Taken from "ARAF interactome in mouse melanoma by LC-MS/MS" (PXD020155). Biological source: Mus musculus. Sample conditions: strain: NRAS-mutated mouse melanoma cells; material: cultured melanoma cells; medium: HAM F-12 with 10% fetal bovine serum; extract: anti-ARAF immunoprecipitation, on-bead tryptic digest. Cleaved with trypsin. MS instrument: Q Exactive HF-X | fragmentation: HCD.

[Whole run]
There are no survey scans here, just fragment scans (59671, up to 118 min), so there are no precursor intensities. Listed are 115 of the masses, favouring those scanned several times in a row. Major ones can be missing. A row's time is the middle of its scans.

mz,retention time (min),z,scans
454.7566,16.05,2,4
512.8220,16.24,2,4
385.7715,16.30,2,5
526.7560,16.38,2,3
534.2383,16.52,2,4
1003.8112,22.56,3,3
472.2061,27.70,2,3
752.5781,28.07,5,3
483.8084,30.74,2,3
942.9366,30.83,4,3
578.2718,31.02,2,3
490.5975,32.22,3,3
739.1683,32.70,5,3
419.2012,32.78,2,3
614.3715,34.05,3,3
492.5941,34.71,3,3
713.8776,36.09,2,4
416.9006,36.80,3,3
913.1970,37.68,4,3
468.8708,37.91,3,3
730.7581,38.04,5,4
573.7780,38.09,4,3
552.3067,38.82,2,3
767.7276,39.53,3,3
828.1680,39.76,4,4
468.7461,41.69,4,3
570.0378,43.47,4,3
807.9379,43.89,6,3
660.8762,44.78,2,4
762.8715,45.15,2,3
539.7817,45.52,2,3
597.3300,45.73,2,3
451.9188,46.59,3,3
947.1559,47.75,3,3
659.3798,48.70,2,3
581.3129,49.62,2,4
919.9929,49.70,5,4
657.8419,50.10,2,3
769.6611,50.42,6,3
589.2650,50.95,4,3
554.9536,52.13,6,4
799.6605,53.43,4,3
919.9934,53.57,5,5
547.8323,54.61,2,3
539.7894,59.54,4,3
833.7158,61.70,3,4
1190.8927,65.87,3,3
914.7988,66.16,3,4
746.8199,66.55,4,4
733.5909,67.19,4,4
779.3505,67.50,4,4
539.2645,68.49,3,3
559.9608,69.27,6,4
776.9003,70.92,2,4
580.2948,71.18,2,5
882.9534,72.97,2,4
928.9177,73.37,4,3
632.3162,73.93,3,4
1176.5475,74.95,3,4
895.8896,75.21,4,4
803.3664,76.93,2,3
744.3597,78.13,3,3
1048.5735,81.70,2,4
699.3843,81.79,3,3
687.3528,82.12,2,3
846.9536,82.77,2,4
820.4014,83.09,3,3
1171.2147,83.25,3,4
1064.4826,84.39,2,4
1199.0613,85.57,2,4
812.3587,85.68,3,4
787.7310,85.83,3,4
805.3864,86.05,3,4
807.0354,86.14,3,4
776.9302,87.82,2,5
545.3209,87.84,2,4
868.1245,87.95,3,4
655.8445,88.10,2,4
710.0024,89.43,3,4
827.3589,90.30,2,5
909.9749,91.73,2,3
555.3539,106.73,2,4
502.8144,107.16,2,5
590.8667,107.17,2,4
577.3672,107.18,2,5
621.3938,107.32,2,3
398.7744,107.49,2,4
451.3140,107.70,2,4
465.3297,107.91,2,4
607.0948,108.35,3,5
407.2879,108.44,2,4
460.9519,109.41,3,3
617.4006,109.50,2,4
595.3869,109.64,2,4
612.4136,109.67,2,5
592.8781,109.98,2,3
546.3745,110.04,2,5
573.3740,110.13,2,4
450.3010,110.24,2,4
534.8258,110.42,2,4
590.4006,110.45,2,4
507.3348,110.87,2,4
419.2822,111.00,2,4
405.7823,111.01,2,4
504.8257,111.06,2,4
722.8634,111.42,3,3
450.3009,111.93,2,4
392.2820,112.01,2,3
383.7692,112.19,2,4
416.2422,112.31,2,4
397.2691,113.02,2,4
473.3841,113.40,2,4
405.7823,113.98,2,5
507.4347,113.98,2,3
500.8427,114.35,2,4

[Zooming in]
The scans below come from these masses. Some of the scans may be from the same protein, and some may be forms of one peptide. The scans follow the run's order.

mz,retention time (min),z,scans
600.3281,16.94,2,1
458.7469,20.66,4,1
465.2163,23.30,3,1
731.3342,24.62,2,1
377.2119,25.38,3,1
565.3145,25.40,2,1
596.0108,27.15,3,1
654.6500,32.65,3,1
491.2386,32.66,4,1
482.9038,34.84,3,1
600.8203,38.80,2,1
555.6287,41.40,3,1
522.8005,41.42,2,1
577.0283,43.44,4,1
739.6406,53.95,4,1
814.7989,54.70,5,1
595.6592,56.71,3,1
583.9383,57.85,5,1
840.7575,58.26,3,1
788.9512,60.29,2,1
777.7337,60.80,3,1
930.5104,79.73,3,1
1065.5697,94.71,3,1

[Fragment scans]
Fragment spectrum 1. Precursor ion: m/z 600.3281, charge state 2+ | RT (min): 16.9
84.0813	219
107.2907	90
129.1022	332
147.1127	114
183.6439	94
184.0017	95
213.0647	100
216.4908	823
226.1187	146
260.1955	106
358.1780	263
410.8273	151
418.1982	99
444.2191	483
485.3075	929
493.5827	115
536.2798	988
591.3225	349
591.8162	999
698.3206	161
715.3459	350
Call: RTADRDPQLK, probability 90%
Peak labels: {"591.8162": "prec-NH3++", "485.3075": "y4", "444.2191": "b4", "715.3459": "b6", "591.3225": "prec-H2O++", "129.1022": "y1-H2O", "358.1780": "b6++", "84.0813": "K-NH3 immonium", "698.3206": "b6-NH3", "226.1187": "int PQ", "147.1127": "y1", "260.1955": "y2"}

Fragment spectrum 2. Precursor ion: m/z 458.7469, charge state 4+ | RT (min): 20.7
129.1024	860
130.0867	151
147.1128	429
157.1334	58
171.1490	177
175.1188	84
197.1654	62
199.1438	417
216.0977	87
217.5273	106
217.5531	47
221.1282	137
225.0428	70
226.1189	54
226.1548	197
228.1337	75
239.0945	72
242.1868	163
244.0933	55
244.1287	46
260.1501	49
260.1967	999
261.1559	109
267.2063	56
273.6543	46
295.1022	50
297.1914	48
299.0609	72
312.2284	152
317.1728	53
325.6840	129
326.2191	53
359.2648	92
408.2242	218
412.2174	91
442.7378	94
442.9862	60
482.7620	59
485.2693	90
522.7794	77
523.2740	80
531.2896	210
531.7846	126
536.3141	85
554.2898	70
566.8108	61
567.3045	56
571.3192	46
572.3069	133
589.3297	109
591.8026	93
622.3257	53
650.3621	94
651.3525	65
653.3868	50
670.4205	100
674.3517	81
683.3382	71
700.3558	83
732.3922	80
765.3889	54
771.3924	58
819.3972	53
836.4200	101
Call: KPTASSSRQDKEAWIK, probability 90%
Peak labels: {"260.1967": "y2", "129.1024": "y1-H2O", "147.1128": "y1", "408.2242": "b8++", "226.1548": "b2", "242.1868": "y2-H2O", "130.0867": "y1-NH3", "572.3069": "b6", "485.2693": "b5", "674.3517": "y11++", "554.2898": "b6-H2O", "622.3257": "y10-NH3++"}

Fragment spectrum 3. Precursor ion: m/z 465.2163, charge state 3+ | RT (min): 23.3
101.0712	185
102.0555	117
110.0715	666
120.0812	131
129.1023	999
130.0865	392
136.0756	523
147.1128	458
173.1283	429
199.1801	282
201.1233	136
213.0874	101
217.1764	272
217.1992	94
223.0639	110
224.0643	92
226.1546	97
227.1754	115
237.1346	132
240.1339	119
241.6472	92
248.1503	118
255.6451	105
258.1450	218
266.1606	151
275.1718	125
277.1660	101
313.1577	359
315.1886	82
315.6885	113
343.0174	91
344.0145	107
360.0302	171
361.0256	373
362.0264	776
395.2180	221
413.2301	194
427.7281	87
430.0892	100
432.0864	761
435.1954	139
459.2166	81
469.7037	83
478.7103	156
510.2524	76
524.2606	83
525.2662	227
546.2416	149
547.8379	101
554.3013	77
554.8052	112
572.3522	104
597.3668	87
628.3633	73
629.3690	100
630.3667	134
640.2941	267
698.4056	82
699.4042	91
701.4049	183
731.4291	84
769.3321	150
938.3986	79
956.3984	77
Call: HKFPDEDSYQK, probability 99%
Peak labels: {"129.1023": "y1-H2O", "110.0715": "H immonium", "136.0756": "Y immonium", "147.1128": "y1", "130.0865": "y1-NH3", "313.1577": "b5++", "640.2941": "y5", "525.2662": "y4", "395.2180": "b3-H2O", "258.1450": "y2-NH3", "413.2301": "b3", "101.0712": "Q immonium", "478.7103": "b8++", "266.1606": "b2", "769.3321": "y6", "435.1954": "b7++", "120.0812": "F immonium", "275.1718": "y2", "248.1503": "b2-H2O", "102.0555": "E immonium", "255.6451": "b4++", "469.7037": "b8-H2O++", "459.2166": "prec-H2O+++", "938.3986": "b8-H2O"}

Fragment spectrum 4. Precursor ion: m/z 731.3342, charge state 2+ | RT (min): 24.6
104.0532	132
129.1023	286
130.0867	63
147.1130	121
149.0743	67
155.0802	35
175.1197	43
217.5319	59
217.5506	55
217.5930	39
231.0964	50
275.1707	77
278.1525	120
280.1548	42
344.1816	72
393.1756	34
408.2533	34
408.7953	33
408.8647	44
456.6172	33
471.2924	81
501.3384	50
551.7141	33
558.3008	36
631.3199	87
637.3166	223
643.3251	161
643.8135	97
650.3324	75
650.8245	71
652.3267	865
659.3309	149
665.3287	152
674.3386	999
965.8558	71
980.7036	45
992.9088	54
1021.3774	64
Call: no reliable match

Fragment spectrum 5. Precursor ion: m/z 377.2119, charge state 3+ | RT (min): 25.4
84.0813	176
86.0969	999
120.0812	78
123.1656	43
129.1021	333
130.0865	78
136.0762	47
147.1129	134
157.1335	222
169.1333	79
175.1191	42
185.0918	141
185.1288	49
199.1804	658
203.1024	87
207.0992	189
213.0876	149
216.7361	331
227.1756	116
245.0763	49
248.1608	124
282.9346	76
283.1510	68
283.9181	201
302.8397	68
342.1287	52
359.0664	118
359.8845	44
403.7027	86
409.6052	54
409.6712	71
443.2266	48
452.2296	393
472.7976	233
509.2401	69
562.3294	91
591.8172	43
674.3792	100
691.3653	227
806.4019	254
Call: LLPDETGRTK, probability 99%
Peak labels: {"86.0969": "L/I immonium", "199.1804": "a2", "452.2296": "y8++", "129.1021": "y1-H2O", "806.4019": "y7", "691.3653": "y6", "84.0813": "K-NH3 immonium", "213.0876": "int PD", "185.0918": "int PD-CO", "147.1129": "y1", "248.1608": "y2", "227.1756": "b2", "562.3294": "y5", "403.7027": "y7++", "130.0865": "y1-NH3", "342.1287": "int PDE", "245.0763": "int DE", "443.2266": "y8-H2O++"}

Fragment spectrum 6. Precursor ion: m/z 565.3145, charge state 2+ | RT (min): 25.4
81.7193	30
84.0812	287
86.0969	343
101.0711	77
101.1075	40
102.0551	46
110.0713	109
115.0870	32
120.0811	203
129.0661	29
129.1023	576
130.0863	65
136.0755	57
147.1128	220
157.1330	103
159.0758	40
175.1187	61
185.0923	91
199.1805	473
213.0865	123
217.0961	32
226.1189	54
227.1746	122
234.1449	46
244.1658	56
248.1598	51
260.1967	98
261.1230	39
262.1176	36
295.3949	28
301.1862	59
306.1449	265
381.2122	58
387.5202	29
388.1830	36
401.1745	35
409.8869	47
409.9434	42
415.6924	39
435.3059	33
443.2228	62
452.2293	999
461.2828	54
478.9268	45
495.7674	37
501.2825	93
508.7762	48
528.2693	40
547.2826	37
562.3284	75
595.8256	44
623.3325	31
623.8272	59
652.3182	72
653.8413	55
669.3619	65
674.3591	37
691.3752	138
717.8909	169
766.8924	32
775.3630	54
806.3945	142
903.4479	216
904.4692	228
The same neutral mass as scan 5, at another charge and at about the same time. Shared peaks include that scan's b2, y1, y2, y5, y6, y7 and y8++.
Call: LLPDETGRTK, probability 99%
Peak labels: {"452.2293": "y8++", "129.1023": "y1-H2O", "199.1805": "a2", "86.0969": "L/I immonium", "84.0812": "K-NH3 immonium", "147.1128": "y1", "903.4479": "y8", "806.3945": "y7", "691.3752": "y6", "213.0865": "int PD", "227.1746": "b2", "185.0923": "int PD-CO", "562.3284": "y5", "130.0863": "y1-NH3", "443.2228": "y8-H2O++", "461.2828": "y4", "248.1598": "y2", "508.7762": "y9++", "102.0551": "E immonium", "101.1075": "K immonium", "159.0758": "int TG"}

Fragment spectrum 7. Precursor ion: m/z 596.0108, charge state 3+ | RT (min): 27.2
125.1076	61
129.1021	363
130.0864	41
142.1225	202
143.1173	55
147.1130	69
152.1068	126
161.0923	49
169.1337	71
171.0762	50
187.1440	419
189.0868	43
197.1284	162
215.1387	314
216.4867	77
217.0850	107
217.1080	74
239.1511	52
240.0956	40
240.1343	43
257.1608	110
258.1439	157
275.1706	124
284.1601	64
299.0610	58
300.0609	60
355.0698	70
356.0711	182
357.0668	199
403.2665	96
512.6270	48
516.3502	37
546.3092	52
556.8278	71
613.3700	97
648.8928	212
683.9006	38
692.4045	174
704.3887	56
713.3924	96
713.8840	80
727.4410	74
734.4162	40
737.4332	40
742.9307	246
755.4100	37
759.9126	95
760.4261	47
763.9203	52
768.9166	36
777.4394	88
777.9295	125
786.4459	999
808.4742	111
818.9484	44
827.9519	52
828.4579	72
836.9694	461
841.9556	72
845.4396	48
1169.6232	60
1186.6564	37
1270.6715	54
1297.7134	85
Call: LTSTSAITRQPNIKQK, probability 99%
Peak labels: {"786.4459": "y14++", "836.9694": "y15++", "187.1440": "a2", "129.1021": "y1-H2O", "215.1387": "b2", "742.9307": "y13++", "648.8928": "y11++", "692.4045": "y12++", "197.1284": "b2-H2O", "258.1439": "y2-NH3", "777.9295": "y14-NH3++", "275.1706": "y2", "257.1608": "y2-H2O", "613.3700": "y10++", "403.2665": "y3", "777.4394": "y14-H2O++", "727.4410": "y6", "828.4579": "y15-NH3++", "556.8278": "y9++", "147.1130": "y1", "284.1601": "b3-H2O", "1270.6715": "b12", "171.0762": "int TS-H2O", "161.0923": "int TS-CO", "189.0868": "int TS", "130.0864": "y1-NH3", "734.4162": "y13-NH3++", "683.9006": "y12-NH3++", "516.3502": "y4"}

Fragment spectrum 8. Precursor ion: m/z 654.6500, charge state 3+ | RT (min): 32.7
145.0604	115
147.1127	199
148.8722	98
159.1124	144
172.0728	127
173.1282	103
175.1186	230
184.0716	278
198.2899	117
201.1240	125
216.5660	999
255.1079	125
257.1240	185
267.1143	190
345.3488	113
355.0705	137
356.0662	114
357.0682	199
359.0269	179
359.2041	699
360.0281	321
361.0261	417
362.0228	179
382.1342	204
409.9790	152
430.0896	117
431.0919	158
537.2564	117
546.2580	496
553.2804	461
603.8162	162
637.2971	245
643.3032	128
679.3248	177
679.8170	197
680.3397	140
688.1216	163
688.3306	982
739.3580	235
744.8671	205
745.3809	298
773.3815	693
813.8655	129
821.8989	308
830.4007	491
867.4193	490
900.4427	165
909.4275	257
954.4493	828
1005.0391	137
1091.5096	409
Call: GSGTNGIGNIHSGAWGHPSR, probability 99%
Peak labels: {"688.3306": "y13++", "954.4493": "y9", "359.2041": "y3", "773.3815": "y15++", "546.2580": "y10++", "830.4007": "y16++", "867.4193": "y8", "553.2804": "y5", "1091.5096": "y10", "821.8989": "y16-NH3++", "184.0716": "b3-H2O", "909.4275": "y18++", "739.3580": "y6", "175.1186": "y1", "744.8671": "y14++", "679.8170": "y13-NH3++", "679.3248": "y13-H2O++", "900.4427": "y18-H2O++", "172.0728": "int NG", "537.2564": "y10-H2O++", "145.0604": "b2"}

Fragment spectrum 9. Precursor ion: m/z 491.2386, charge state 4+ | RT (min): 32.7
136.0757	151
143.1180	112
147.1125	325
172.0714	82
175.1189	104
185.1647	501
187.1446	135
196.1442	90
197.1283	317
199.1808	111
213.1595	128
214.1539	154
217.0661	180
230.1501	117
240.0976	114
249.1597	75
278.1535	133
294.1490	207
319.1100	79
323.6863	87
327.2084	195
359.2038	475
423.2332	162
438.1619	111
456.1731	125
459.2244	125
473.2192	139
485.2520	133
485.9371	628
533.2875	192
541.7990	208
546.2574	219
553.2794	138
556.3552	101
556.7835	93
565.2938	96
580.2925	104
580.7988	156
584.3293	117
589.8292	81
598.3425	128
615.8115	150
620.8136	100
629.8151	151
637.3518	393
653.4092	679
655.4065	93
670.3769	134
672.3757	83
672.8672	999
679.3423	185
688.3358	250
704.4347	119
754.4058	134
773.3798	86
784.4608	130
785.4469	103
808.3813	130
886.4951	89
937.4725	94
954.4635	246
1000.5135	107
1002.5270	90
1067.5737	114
Same neutral mass as scan 8, in a different charge state and at about the same time. Recurring here: scan 8's y1, y3, y5, y9, y10++, y13++ and y15++.
Call: GSGTNGIGNIHSGAWGHPSR, probability 90%
Peak labels: {"359.2038": "y3", "688.3358": "y13++", "954.4635": "y9", "546.2574": "y10++", "679.3423": "y13-H2O++", "553.2794": "y5", "459.2244": "y13+++", "175.1189": "y1", "773.3798": "y15++"}

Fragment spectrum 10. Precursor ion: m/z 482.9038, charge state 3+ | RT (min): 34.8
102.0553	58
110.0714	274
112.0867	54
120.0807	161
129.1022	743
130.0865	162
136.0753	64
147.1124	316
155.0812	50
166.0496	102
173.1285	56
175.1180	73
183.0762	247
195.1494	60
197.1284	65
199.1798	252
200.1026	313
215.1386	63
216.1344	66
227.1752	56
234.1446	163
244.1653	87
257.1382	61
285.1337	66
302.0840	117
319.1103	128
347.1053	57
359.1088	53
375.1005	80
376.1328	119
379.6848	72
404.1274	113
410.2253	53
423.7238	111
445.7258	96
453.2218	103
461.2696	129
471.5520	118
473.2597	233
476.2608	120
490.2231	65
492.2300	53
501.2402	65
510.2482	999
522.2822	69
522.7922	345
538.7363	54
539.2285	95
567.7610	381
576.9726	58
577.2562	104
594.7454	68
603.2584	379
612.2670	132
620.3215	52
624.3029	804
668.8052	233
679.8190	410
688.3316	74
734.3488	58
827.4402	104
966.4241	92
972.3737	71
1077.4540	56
Call: AQIDEREEFGPR, probability 99%
Peak labels: {"510.2482": "y8++", "624.3029": "y10++", "679.8190": "y11-NH3++", "567.7610": "y9++", "200.1026": "b2", "183.0762": "b2-NH3", "120.0807": "F immonium", "476.2608": "y4", "445.7258": "y7++", "688.3316": "y11++", "175.1180": "y1", "501.2402": "y8-H2O++", "102.0553": "E immonium", "734.3488": "y6", "112.0867": "R-NH3 immonium"}

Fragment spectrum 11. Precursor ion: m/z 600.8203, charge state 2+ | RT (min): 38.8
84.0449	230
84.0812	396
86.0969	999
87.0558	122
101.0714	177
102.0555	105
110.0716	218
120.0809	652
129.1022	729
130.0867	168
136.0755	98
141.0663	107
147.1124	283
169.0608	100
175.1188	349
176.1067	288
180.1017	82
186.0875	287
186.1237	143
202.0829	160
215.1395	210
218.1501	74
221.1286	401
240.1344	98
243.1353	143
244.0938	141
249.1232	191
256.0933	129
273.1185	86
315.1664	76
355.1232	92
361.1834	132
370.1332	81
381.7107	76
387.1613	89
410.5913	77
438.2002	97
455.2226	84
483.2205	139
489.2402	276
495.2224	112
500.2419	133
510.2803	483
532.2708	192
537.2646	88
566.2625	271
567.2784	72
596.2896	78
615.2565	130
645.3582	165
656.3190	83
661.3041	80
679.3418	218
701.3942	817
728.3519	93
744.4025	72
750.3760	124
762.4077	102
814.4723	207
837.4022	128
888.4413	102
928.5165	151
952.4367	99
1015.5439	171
Call: ANSNLVLQADR, probability 99%
Peak labels: {"86.0969": "L/I immonium", "701.3942": "y6", "175.1188": "y1", "186.0875": "b2", "489.2402": "y4", "84.0449": "Q-NH3 immonium", "814.4723": "y7", "101.0714": "Q immonium", "1015.5439": "y9", "928.5165": "y8", "483.2205": "b5-NH3", "500.2419": "b5", "361.1834": "y3", "256.0933": "b3-NH3", "87.0558": "N immonium", "169.0608": "b2-NH3", "387.1613": "b4", "273.1185": "b3", "370.1332": "b4-NH3", "315.1664": "int SNL"}
Probable co-eluting peptide: FTDSAIAM[Oxidation]NSK/2 at m/z 600.78, with y1 147.1124, b2 249.1232, y4 495.2224, y5 566.2625, y6 679.3418, y7 750.3760, y9 952.4367

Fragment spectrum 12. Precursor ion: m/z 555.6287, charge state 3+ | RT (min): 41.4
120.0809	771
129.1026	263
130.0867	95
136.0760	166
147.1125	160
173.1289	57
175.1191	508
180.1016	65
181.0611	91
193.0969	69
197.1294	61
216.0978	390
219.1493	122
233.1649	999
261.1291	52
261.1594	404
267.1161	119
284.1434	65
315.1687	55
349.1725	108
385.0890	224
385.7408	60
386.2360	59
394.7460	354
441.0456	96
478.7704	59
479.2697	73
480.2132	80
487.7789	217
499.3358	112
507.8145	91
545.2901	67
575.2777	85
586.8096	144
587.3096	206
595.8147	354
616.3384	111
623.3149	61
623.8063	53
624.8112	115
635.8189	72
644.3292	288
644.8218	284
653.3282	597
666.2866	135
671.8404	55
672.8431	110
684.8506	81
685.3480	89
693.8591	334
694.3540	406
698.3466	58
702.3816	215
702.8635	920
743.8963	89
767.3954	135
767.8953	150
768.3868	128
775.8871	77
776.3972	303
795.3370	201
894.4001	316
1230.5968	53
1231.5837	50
Call: LFVDTDADTRLSRR, probability 99%
Peak labels: {"233.1649": "a2", "702.8635": "y12++", "120.0809": "F immonium", "653.3282": "y11++", "175.1191": "y1", "694.3540": "y12-NH3++", "261.1594": "b2", "394.7460": "y6++", "595.8147": "y10++", "693.8591": "y12-H2O++", "776.3972": "y13++", "644.3292": "y11-H2O++", "644.8218": "y11-NH3++", "487.7789": "y8++", "587.3096": "y10-H2O++ iso1", "767.8953": "y13-H2O++ iso1", "586.8096": "y10-H2O++", "767.3954": "y13-H2O++", "479.2697": "y8-NH3++", "545.2901": "y9++", "385.7408": "y6-H2O++", "386.2360": "y6-NH3++", "478.7704": "y8-H2O++", "1230.5968": "b11-NH3"}

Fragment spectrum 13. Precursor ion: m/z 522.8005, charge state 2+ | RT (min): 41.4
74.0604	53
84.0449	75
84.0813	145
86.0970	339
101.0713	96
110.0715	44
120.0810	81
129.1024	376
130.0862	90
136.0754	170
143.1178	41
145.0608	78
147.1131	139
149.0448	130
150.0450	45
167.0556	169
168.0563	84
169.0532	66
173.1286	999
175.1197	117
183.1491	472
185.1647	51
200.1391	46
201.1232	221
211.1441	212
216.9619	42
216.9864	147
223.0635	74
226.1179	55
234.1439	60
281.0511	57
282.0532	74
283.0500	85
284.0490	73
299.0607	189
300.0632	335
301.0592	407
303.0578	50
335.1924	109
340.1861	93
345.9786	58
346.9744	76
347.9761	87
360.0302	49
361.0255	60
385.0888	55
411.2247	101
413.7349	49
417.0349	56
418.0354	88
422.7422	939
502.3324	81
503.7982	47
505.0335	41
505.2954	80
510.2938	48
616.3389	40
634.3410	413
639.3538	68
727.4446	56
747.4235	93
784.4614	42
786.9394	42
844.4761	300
Call: TVPIEAVTSK, probability 99%
Peak labels: {"173.1286": "a2", "422.7422": "y8++", "183.1491": "int PI-CO", "634.3410": "y6", "129.1024": "y1-H2O", "86.0970": "L/I immonium", "844.4761": "y8", "201.1232": "b2", "211.1441": "int PI", "84.0813": "K-NH3 immonium", "147.1131": "y1", "335.1924": "y3", "411.2247": "int PIEA", "340.1861": "int PIE", "747.4235": "y7", "130.0862": "y1-NH3", "505.2954": "y5", "84.0449": "E-H2O immonium", "234.1439": "y2", "74.0604": "a1", "413.7349": "y8-H2O++", "510.2938": "int PIEAV"}

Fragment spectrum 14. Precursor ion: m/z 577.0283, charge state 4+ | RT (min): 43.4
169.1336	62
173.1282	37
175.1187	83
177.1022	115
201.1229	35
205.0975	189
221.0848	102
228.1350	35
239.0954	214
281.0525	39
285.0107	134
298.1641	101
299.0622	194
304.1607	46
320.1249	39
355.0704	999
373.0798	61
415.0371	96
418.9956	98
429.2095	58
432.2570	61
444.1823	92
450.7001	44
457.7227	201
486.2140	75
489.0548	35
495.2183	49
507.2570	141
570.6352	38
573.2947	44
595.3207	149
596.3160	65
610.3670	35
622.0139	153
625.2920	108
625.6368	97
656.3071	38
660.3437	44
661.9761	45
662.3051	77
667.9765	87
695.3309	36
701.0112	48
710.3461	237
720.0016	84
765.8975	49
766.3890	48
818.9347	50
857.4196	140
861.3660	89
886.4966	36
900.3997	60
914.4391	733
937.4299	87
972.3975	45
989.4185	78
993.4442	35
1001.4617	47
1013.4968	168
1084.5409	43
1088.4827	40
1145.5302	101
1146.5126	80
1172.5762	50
Call: FGVQSERQDSSAVGFDYKER, probability 99%
Peak labels: {"914.4391": "y7", "710.3461": "y5", "457.7227": "y7++", "205.0975": "b2", "1013.4968": "y8", "595.3207": "y4", "507.2570": "y8++", "857.4196": "y6", "177.1022": "a2", "625.2920": "y16+++", "298.1641": "y4++", "667.9765": "b18+++", "937.4299": "b17++", "720.0016": "y19+++", "175.1187": "y1", "432.2570": "y3", "429.2095": "y6++", "701.0112": "y18+++", "1001.4617": "b18++", "304.1607": "b3", "1084.5409": "y9", "320.1249": "int GFD", "228.1350": "int VQ"}

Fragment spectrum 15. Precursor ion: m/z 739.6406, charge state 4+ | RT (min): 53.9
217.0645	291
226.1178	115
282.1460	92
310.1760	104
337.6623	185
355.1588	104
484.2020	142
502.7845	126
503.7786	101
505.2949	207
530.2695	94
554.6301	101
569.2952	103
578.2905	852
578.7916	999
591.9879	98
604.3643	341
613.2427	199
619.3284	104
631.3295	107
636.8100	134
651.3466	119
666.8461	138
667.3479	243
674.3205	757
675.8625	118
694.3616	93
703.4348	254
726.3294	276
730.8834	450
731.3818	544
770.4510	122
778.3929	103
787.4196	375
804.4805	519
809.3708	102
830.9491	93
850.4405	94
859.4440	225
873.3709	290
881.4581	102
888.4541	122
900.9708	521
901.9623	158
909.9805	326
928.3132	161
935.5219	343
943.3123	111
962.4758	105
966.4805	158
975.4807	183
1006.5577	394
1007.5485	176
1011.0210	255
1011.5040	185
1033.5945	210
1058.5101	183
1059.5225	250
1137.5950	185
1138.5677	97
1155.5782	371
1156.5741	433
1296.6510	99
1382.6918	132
Call: SVQVSRLPHAGEAQLSGTMAMTVVTKEK, probability 99%
Peak labels: {"731.3818": "b14++ iso1", "900.9708": "b18-H2O++", "804.4805": "y7", "730.8834": "b14++", "1006.5577": "y9", "787.4196": "b15++", "935.5219": "y8", "604.3643": "y5", "909.9805": "b18++", "1011.0210": "b20++", "703.4348": "y6", "859.4440": "b17++", "505.2949": "y4", "1137.5950": "y10", "975.4807": "b19++", "966.4805": "b19-H2O++", "666.8461": "b13++", "1382.6918": "y13", "502.7845": "b9++", "770.4510": "b7", "631.3295": "b12++", "569.2952": "y10++", "503.7786": "y9++", "850.4405": "b17-H2O++", "830.9491": "b16++"}

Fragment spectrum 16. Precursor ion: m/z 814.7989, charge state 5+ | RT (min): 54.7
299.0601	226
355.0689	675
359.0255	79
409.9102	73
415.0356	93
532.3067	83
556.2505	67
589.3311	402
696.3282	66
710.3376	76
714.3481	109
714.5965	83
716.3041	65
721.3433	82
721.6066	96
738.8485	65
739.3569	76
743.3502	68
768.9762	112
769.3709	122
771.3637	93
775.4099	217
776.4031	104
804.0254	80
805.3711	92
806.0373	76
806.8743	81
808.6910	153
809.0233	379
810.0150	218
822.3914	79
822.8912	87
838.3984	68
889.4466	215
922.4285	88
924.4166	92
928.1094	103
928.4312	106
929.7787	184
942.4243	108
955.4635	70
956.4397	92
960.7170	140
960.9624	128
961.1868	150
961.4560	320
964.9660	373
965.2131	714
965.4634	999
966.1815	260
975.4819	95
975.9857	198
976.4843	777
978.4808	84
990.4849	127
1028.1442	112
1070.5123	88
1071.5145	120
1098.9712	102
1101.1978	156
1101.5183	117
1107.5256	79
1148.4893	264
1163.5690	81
Call: VNPGTNWGESLKPGPQQNWAHKPQDNNVSNWGGAASVK, probability 60%
Peak labels: {"976.4843": "y10", "589.3311": "y7", "775.4099": "y8", "889.4466": "y9", "929.7787": "y26+++", "1101.1978": "y31+++", "990.4849": "y19++", "769.3709": "b7", "822.8912": "y16++ iso1", "532.3067": "y6", "822.3914": "y16++", "556.2505": "int PGTNW"}

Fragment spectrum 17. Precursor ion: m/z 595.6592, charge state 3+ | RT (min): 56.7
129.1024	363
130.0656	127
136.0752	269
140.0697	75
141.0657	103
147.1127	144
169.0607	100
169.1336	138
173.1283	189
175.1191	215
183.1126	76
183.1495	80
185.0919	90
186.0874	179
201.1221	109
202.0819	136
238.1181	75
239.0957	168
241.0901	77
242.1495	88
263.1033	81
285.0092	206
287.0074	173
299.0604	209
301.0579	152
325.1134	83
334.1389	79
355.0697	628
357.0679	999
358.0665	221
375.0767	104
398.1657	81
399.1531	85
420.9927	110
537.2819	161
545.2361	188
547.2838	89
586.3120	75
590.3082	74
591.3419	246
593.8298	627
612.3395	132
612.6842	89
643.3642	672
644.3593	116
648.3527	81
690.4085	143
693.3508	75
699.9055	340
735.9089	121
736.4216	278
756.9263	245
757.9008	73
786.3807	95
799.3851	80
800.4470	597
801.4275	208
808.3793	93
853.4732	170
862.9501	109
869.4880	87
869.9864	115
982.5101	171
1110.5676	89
Call: ANSNLVLQADRSLIDR, probability 90%
Peak labels: {"643.3642": "y11++", "593.8298": "y10++", "800.4470": "y14++", "699.9055": "y12++", "756.9263": "y13++", "175.1191": "y1", "186.0874": "b2", "537.2819": "y9++", "169.0607": "b2-NH3", "586.3120": "y5-NH3"}

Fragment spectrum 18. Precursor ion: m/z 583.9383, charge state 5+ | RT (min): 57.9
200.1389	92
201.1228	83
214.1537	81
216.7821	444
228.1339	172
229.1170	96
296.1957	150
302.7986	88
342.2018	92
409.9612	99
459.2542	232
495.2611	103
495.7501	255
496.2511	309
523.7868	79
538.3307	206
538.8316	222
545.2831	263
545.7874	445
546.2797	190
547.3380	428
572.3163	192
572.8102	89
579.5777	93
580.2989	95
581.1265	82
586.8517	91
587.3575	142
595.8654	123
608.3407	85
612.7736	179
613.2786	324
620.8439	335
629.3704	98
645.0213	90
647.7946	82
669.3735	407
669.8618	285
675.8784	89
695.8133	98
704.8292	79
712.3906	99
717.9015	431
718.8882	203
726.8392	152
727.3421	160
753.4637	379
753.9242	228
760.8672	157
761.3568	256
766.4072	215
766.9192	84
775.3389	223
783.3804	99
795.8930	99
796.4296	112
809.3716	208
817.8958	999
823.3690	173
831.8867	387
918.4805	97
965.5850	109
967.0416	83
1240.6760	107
Call: QLAQALLVKQPPPPPPPPHLSLHPSAGK, probability 90%
Peak labels: {"717.9015": "y14++", "547.3380": "b10++", "669.3735": "y13++", "620.8439": "y12++", "459.2542": "y5", "538.8316": "b10-NH3++", "538.3307": "b10-H2O++", "572.3163": "y11++", "587.3575": "b11-NH3++", "595.8654": "b11++", "796.4296": "y8", "1240.6760": "y12", "495.2611": "b5-NH3", "586.8517": "b11-H2O++", "608.3407": "y18+++", "214.1537": "a2", "523.7868": "y10++"}

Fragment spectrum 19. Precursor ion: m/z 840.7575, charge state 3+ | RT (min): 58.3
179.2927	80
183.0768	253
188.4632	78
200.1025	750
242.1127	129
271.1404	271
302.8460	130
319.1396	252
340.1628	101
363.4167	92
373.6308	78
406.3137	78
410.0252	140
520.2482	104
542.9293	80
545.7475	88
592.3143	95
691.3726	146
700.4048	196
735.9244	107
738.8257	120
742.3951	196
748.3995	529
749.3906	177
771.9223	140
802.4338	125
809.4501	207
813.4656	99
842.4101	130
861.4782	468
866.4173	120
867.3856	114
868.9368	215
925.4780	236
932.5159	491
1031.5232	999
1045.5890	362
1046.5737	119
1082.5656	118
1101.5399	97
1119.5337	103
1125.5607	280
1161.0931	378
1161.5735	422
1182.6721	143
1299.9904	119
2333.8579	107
Call: AQASTPDLGHSSWHLALGGGTVTTR, probability 90%
Peak labels: {"1031.5232": "y20++", "200.1025": "b2", "748.3995": "y8", "932.5159": "y10", "861.4782": "y9", "1161.0931": "y23++", "1045.5890": "y11", "1125.5607": "y22++", "271.1404": "b3", "183.0768": "b2-NH3", "925.4780": "y18++", "868.9368": "y17++", "691.3726": "y7", "1182.6721": "y12", "520.2482": "int PDLGH", "340.1628": "b4-H2O"}

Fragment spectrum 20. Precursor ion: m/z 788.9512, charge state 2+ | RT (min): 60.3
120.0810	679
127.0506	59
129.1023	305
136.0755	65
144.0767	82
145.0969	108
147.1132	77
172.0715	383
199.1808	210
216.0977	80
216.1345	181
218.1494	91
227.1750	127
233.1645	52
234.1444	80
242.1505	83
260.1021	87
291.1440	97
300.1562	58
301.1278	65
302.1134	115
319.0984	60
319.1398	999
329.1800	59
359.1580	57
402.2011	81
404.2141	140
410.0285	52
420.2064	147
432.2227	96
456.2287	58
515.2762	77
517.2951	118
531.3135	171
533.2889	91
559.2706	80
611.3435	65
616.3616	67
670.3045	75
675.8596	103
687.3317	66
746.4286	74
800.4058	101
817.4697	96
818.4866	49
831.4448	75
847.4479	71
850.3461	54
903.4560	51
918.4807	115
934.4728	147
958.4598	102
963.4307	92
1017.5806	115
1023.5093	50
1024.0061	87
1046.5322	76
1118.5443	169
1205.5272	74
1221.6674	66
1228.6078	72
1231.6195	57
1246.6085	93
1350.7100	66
Call: ILEGFSLASKPLSSK, probability 99%
Peak labels: {"120.0810": "F immonium", "129.1023": "y1-H2O", "199.1808": "a2", "216.1345": "y2-H2O", "531.3135": "y5", "227.1750": "b2", "1017.5806": "y10", "918.4807": "b9", "675.8596": "y13++", "817.4697": "y8", "234.1444": "y2", "515.2762": "b10-NH3++", "147.1132": "y1", "831.4448": "b8", "746.4286": "y7", "1221.6674": "y12", "1350.7100": "y13", "611.3435": "y12++"}

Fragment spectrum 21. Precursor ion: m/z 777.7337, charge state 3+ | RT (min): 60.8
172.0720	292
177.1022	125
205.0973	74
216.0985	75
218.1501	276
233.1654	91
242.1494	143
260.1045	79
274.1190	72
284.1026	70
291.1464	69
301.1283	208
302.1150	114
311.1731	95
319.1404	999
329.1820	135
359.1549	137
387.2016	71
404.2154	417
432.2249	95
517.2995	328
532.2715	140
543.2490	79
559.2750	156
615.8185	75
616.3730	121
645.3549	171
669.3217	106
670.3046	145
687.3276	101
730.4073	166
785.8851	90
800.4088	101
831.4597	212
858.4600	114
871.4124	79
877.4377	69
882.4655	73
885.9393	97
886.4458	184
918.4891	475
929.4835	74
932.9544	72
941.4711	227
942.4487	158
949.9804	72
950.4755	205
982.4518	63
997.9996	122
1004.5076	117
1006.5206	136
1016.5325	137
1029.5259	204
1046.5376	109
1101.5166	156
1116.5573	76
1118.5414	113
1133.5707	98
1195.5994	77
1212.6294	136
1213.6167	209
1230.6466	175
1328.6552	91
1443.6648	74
Call: no reliable match

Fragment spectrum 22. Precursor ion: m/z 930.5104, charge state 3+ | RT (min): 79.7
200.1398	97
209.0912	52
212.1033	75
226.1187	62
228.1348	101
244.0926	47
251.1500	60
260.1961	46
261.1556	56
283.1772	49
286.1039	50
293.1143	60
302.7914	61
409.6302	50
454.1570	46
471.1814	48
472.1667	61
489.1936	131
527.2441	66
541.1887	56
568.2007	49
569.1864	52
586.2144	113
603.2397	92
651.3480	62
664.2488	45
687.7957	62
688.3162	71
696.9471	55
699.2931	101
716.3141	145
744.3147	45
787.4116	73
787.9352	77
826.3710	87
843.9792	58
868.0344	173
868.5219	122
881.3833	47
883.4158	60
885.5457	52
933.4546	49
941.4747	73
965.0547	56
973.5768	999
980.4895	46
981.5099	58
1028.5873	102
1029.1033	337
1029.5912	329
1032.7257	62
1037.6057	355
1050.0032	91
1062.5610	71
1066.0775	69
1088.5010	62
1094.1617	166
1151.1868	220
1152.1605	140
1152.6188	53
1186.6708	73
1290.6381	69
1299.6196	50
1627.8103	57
Call: SSENANIQPNPGLILRAEPTVTNILK, probability 90%
Peak labels: {"973.5768": "y18++", "1037.6057": "y19++", "1029.1033": "y19-NH3++", "1151.1868": "y21++", "868.0344": "y16++", "1094.1617": "y20++", "716.3141": "b7", "489.1936": "b5", "868.5219": "y8-NH3", "586.2144": "b6-NH3", "1028.5873": "y19-H2O++", "699.2931": "b7-NH3", "228.1348": "int NI", "200.1398": "int NI-CO", "603.2397": "b6", "826.3710": "b8-H2O", "212.1033": "int PN", "1186.6708": "y22++", "226.1187": "int QP", "472.1667": "b5-NH3", "965.0547": "y18-NH3++", "885.5457": "y8", "286.1039": "b3-H2O", "471.1814": "b5-H2O", "244.0926": "int EN", "260.1961": "y2"}

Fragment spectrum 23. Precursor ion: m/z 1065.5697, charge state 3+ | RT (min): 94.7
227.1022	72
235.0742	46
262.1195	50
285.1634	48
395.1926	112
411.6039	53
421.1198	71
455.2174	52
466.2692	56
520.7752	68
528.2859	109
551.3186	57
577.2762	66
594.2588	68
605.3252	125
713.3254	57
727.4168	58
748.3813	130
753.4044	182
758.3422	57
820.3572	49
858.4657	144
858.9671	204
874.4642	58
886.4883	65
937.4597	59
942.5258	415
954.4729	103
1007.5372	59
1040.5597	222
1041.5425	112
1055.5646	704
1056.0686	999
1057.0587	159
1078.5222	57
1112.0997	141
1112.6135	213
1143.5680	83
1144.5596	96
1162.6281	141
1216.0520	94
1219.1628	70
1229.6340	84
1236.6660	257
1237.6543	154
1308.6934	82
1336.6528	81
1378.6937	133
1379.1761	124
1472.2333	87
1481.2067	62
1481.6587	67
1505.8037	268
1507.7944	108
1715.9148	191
Call: YSVFNFLTLPEPAPLPTAPVPSEKAPQQR, probability 90%
Peak labels: {"1056.0686": "y20++ iso1", "1055.5646": "y20++", "942.5258": "y18++", "1505.8037": "y14", "1236.6660": "y11", "1040.5597": "y9", "858.9671": "y16++ iso1", "1715.9148": "y16", "753.4044": "y14++", "858.4657": "y16++", "1112.0997": "y21++", "1162.6281": "y22++", "605.3252": "int PEPAPL", "395.1926": "int PEPA", "528.2859": "y4", "1507.7944": "y28-NH3++", "954.4729": "b8-H2O", "227.1022": "int PE", "1219.1628": "y23++", "520.7752": "y9++", "594.2588": "b5-NH3", "727.4168": "y6", "758.3422": "b6", "262.1195": "int FN", "285.1634": "y2-H2O"}

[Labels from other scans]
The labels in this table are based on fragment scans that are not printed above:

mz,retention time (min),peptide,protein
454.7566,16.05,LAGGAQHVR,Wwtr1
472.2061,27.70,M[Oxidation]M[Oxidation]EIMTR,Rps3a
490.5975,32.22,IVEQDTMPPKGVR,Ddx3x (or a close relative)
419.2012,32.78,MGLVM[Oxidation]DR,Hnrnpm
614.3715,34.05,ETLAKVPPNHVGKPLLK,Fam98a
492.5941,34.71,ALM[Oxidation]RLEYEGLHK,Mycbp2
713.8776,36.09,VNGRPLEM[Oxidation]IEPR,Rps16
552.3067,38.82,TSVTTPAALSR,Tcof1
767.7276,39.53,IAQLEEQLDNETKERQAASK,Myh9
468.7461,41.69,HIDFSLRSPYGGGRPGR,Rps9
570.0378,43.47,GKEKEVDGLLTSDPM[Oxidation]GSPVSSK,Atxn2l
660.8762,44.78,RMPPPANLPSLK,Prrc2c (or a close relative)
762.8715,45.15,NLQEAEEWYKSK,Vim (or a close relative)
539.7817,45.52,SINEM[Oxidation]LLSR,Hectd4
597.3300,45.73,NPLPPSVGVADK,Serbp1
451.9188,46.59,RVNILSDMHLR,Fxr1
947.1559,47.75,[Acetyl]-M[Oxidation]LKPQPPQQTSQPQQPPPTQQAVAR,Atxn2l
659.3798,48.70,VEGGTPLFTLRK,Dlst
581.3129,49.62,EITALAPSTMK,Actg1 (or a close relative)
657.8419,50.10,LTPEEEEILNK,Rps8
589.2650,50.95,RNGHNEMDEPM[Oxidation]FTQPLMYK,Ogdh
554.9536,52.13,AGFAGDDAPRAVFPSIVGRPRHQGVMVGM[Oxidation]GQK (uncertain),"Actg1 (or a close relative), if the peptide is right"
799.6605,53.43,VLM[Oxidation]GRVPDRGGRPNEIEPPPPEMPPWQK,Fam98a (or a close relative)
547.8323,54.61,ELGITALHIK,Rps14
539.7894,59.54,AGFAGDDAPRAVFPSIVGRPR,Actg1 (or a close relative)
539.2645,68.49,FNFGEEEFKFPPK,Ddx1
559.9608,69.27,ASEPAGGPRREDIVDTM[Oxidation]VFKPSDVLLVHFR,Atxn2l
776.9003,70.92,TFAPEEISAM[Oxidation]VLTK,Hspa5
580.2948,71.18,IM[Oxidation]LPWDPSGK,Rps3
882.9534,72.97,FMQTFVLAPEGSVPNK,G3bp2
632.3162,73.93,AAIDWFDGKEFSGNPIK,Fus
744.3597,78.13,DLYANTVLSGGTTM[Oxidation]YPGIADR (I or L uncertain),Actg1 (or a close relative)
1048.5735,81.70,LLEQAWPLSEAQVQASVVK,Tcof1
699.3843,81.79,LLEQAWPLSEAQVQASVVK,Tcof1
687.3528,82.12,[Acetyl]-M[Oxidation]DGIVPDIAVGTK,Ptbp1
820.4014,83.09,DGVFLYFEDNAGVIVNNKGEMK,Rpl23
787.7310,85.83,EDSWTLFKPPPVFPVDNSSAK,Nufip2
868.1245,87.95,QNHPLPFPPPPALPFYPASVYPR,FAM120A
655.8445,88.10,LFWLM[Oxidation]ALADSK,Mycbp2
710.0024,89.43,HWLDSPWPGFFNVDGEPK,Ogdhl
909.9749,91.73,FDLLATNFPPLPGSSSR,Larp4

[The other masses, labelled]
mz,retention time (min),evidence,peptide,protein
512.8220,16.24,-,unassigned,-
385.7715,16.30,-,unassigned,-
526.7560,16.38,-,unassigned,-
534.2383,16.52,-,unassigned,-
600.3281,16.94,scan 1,RTADRDPQLK,Med24
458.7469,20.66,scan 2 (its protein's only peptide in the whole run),KPTASSSRQDKEAWIK,Acap3 (rests on one peptide)
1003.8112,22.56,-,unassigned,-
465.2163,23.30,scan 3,HKFPDEDSYQK,Pacs1
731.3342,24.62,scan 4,unassigned,-
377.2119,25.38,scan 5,LLPDETGRTK,Coil
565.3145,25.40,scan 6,LLPDETGRTK,Coil
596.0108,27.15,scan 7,LTSTSAITRQPNIKQK,Pacs1
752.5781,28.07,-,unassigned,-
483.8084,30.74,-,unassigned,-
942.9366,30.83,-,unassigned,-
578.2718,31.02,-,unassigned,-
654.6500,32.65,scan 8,GSGTNGIGNIHSGAWGHPSR,Tnrc6c
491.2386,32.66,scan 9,GSGTNGIGNIHSGAWGHPSR,Tnrc6c
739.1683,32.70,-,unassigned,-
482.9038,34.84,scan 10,AQIDEREEFGPR,Gpatch1
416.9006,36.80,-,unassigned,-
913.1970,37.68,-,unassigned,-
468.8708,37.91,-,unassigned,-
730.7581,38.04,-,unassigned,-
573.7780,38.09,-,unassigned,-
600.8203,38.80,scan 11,ANSNLVLQADR,Snrnp200
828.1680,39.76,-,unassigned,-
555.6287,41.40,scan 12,LFVDTDADTRLSRR,Uck2
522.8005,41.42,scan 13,TVPIEAVTSK,Cttn
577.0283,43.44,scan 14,FGVQSERQDSSAVGFDYKER,Cttn
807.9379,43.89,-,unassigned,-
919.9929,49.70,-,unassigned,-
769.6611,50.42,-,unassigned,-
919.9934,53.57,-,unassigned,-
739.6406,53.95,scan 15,SVQVSRLPHAGEAQLSGTMAMTVVTKEK,Pacs1
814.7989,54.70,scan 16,VNPGTNWGESLKPGPQQNWAHKPQDNNVSNWGGAASVK (uncertain),"Tnrc6c, if the peptide is right"
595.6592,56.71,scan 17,ANSNLVLQADRSLIDR,Snrnp200
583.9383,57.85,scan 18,QLAQALLVKQPPPPPPPPHLSLHPSAGK,Tnrc6c
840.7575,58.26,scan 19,AQASTPDLGHSSWHLALGGGTVTTR,Gpatch1
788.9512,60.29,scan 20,ILEGFSLASKPLSSK,Gpatch1
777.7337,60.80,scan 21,unassigned,-
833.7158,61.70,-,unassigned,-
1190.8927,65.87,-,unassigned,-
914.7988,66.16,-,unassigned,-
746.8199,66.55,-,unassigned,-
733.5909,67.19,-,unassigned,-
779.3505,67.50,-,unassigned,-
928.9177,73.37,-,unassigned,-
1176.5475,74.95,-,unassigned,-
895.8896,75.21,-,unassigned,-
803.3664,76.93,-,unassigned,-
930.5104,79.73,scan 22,SSENANIQPNPGLILRAEPTVTNILK,Med24
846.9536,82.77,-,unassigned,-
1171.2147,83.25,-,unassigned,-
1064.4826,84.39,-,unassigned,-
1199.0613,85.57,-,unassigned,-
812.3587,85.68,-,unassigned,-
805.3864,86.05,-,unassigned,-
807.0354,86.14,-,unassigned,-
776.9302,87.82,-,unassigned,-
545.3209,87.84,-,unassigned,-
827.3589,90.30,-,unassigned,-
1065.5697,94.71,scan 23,YSVFNFLTLPEPAPLPTAPVPSEKAPQQR,Gpatch1
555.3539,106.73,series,"probably an ethoxylated polymer, in a series 44.026 Da apart in neutral mass",-
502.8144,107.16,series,"probably an ethoxylated polymer, in a series 44.026 Da apart in neutral mass",-
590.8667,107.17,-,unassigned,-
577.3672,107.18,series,"probably an ethoxylated polymer, in a series 44.026 Da apart in neutral mass",-
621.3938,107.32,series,"probably an ethoxylated polymer, in a series 44.026 Da apart in neutral mass",-
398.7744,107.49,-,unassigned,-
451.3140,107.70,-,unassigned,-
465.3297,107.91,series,"probably an ethoxylated polymer, in a series 44.026 Da apart in neutral mass",-
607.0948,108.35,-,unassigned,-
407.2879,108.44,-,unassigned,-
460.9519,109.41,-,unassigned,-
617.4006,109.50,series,"probably an ethoxylated polymer, in a series 44.026 Da apart in neutral mass",-
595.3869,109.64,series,"probably an ethoxylated polymer, in a series 44.026 Da apart in neutral mass",-
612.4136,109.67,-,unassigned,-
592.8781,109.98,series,"probably an ethoxylated polymer, in a series 44.026 Da apart in neutral mass",-
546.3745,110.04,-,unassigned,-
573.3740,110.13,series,"probably an ethoxylated polymer, in a series 44.026 Da apart in neutral mass",-
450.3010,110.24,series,"probably an ethoxylated polymer, in a series 44.026 Da apart in neutral mass",-
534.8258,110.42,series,"probably an ethoxylated polymer, in a series 44.026 Da apart in neutral mass",-
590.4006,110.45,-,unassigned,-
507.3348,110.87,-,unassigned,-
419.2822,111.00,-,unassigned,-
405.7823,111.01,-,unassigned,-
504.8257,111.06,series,"probably an ethoxylated polymer, in a series 44.026 Da apart in neutral mass",-
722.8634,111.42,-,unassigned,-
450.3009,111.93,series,"probably an ethoxylated polymer, in a series 44.026 Da apart in neutral mass",-
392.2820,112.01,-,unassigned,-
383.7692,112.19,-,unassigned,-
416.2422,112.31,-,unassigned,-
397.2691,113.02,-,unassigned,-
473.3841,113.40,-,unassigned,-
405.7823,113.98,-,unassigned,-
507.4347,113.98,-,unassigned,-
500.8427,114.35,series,"probably an ethoxylated polymer, in a series 44.026 Da apart in neutral mass",-

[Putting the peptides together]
- Scans 1 and 22: 2 peptides of Mediator of RNA polymerase II transcription subunit 24 (Med24, Q99K74). These scans cover residues 385-420 of its 987 residues.
- Scans 3, 7 and 15: 3 peptides of Phosphofurin acidic cluster sorting protein 1 (Pacs1, Q8K212). These scans cover residues 316-331, 732-742 and 853-880 of its 961 residues.
- Scans 8, 9 and 18: 2 peptides of Trinucleotide repeat-containing gene 6C protein (Tnrc6c, Q3UHC0). These scans cover residues 314-333 and 1205-1232 of its 1690 residues. Scan 16 may belong here too.
- Scans 10, 19, 20 and 23: 4 peptides of G patch domain-containing protein 1 (Gpatch1, Q9DBM1). These scans cover residues 346-360, 475-499, 645-673 and 820-831 of its 930 residues.
- Scans 11 and 17: 2 peptides of U5 small nuclear ribonucleoprotein 200 kDa helicase (Snrnp200, Q6P4T2). These scans cover residues 15-30 of its 2136 residues.
- Scans 13 and 14: 2 peptides of Src substrate cortactin (Cttn, Q60598). These scans cover residues 273-292 and 337-346 of its 546 residues.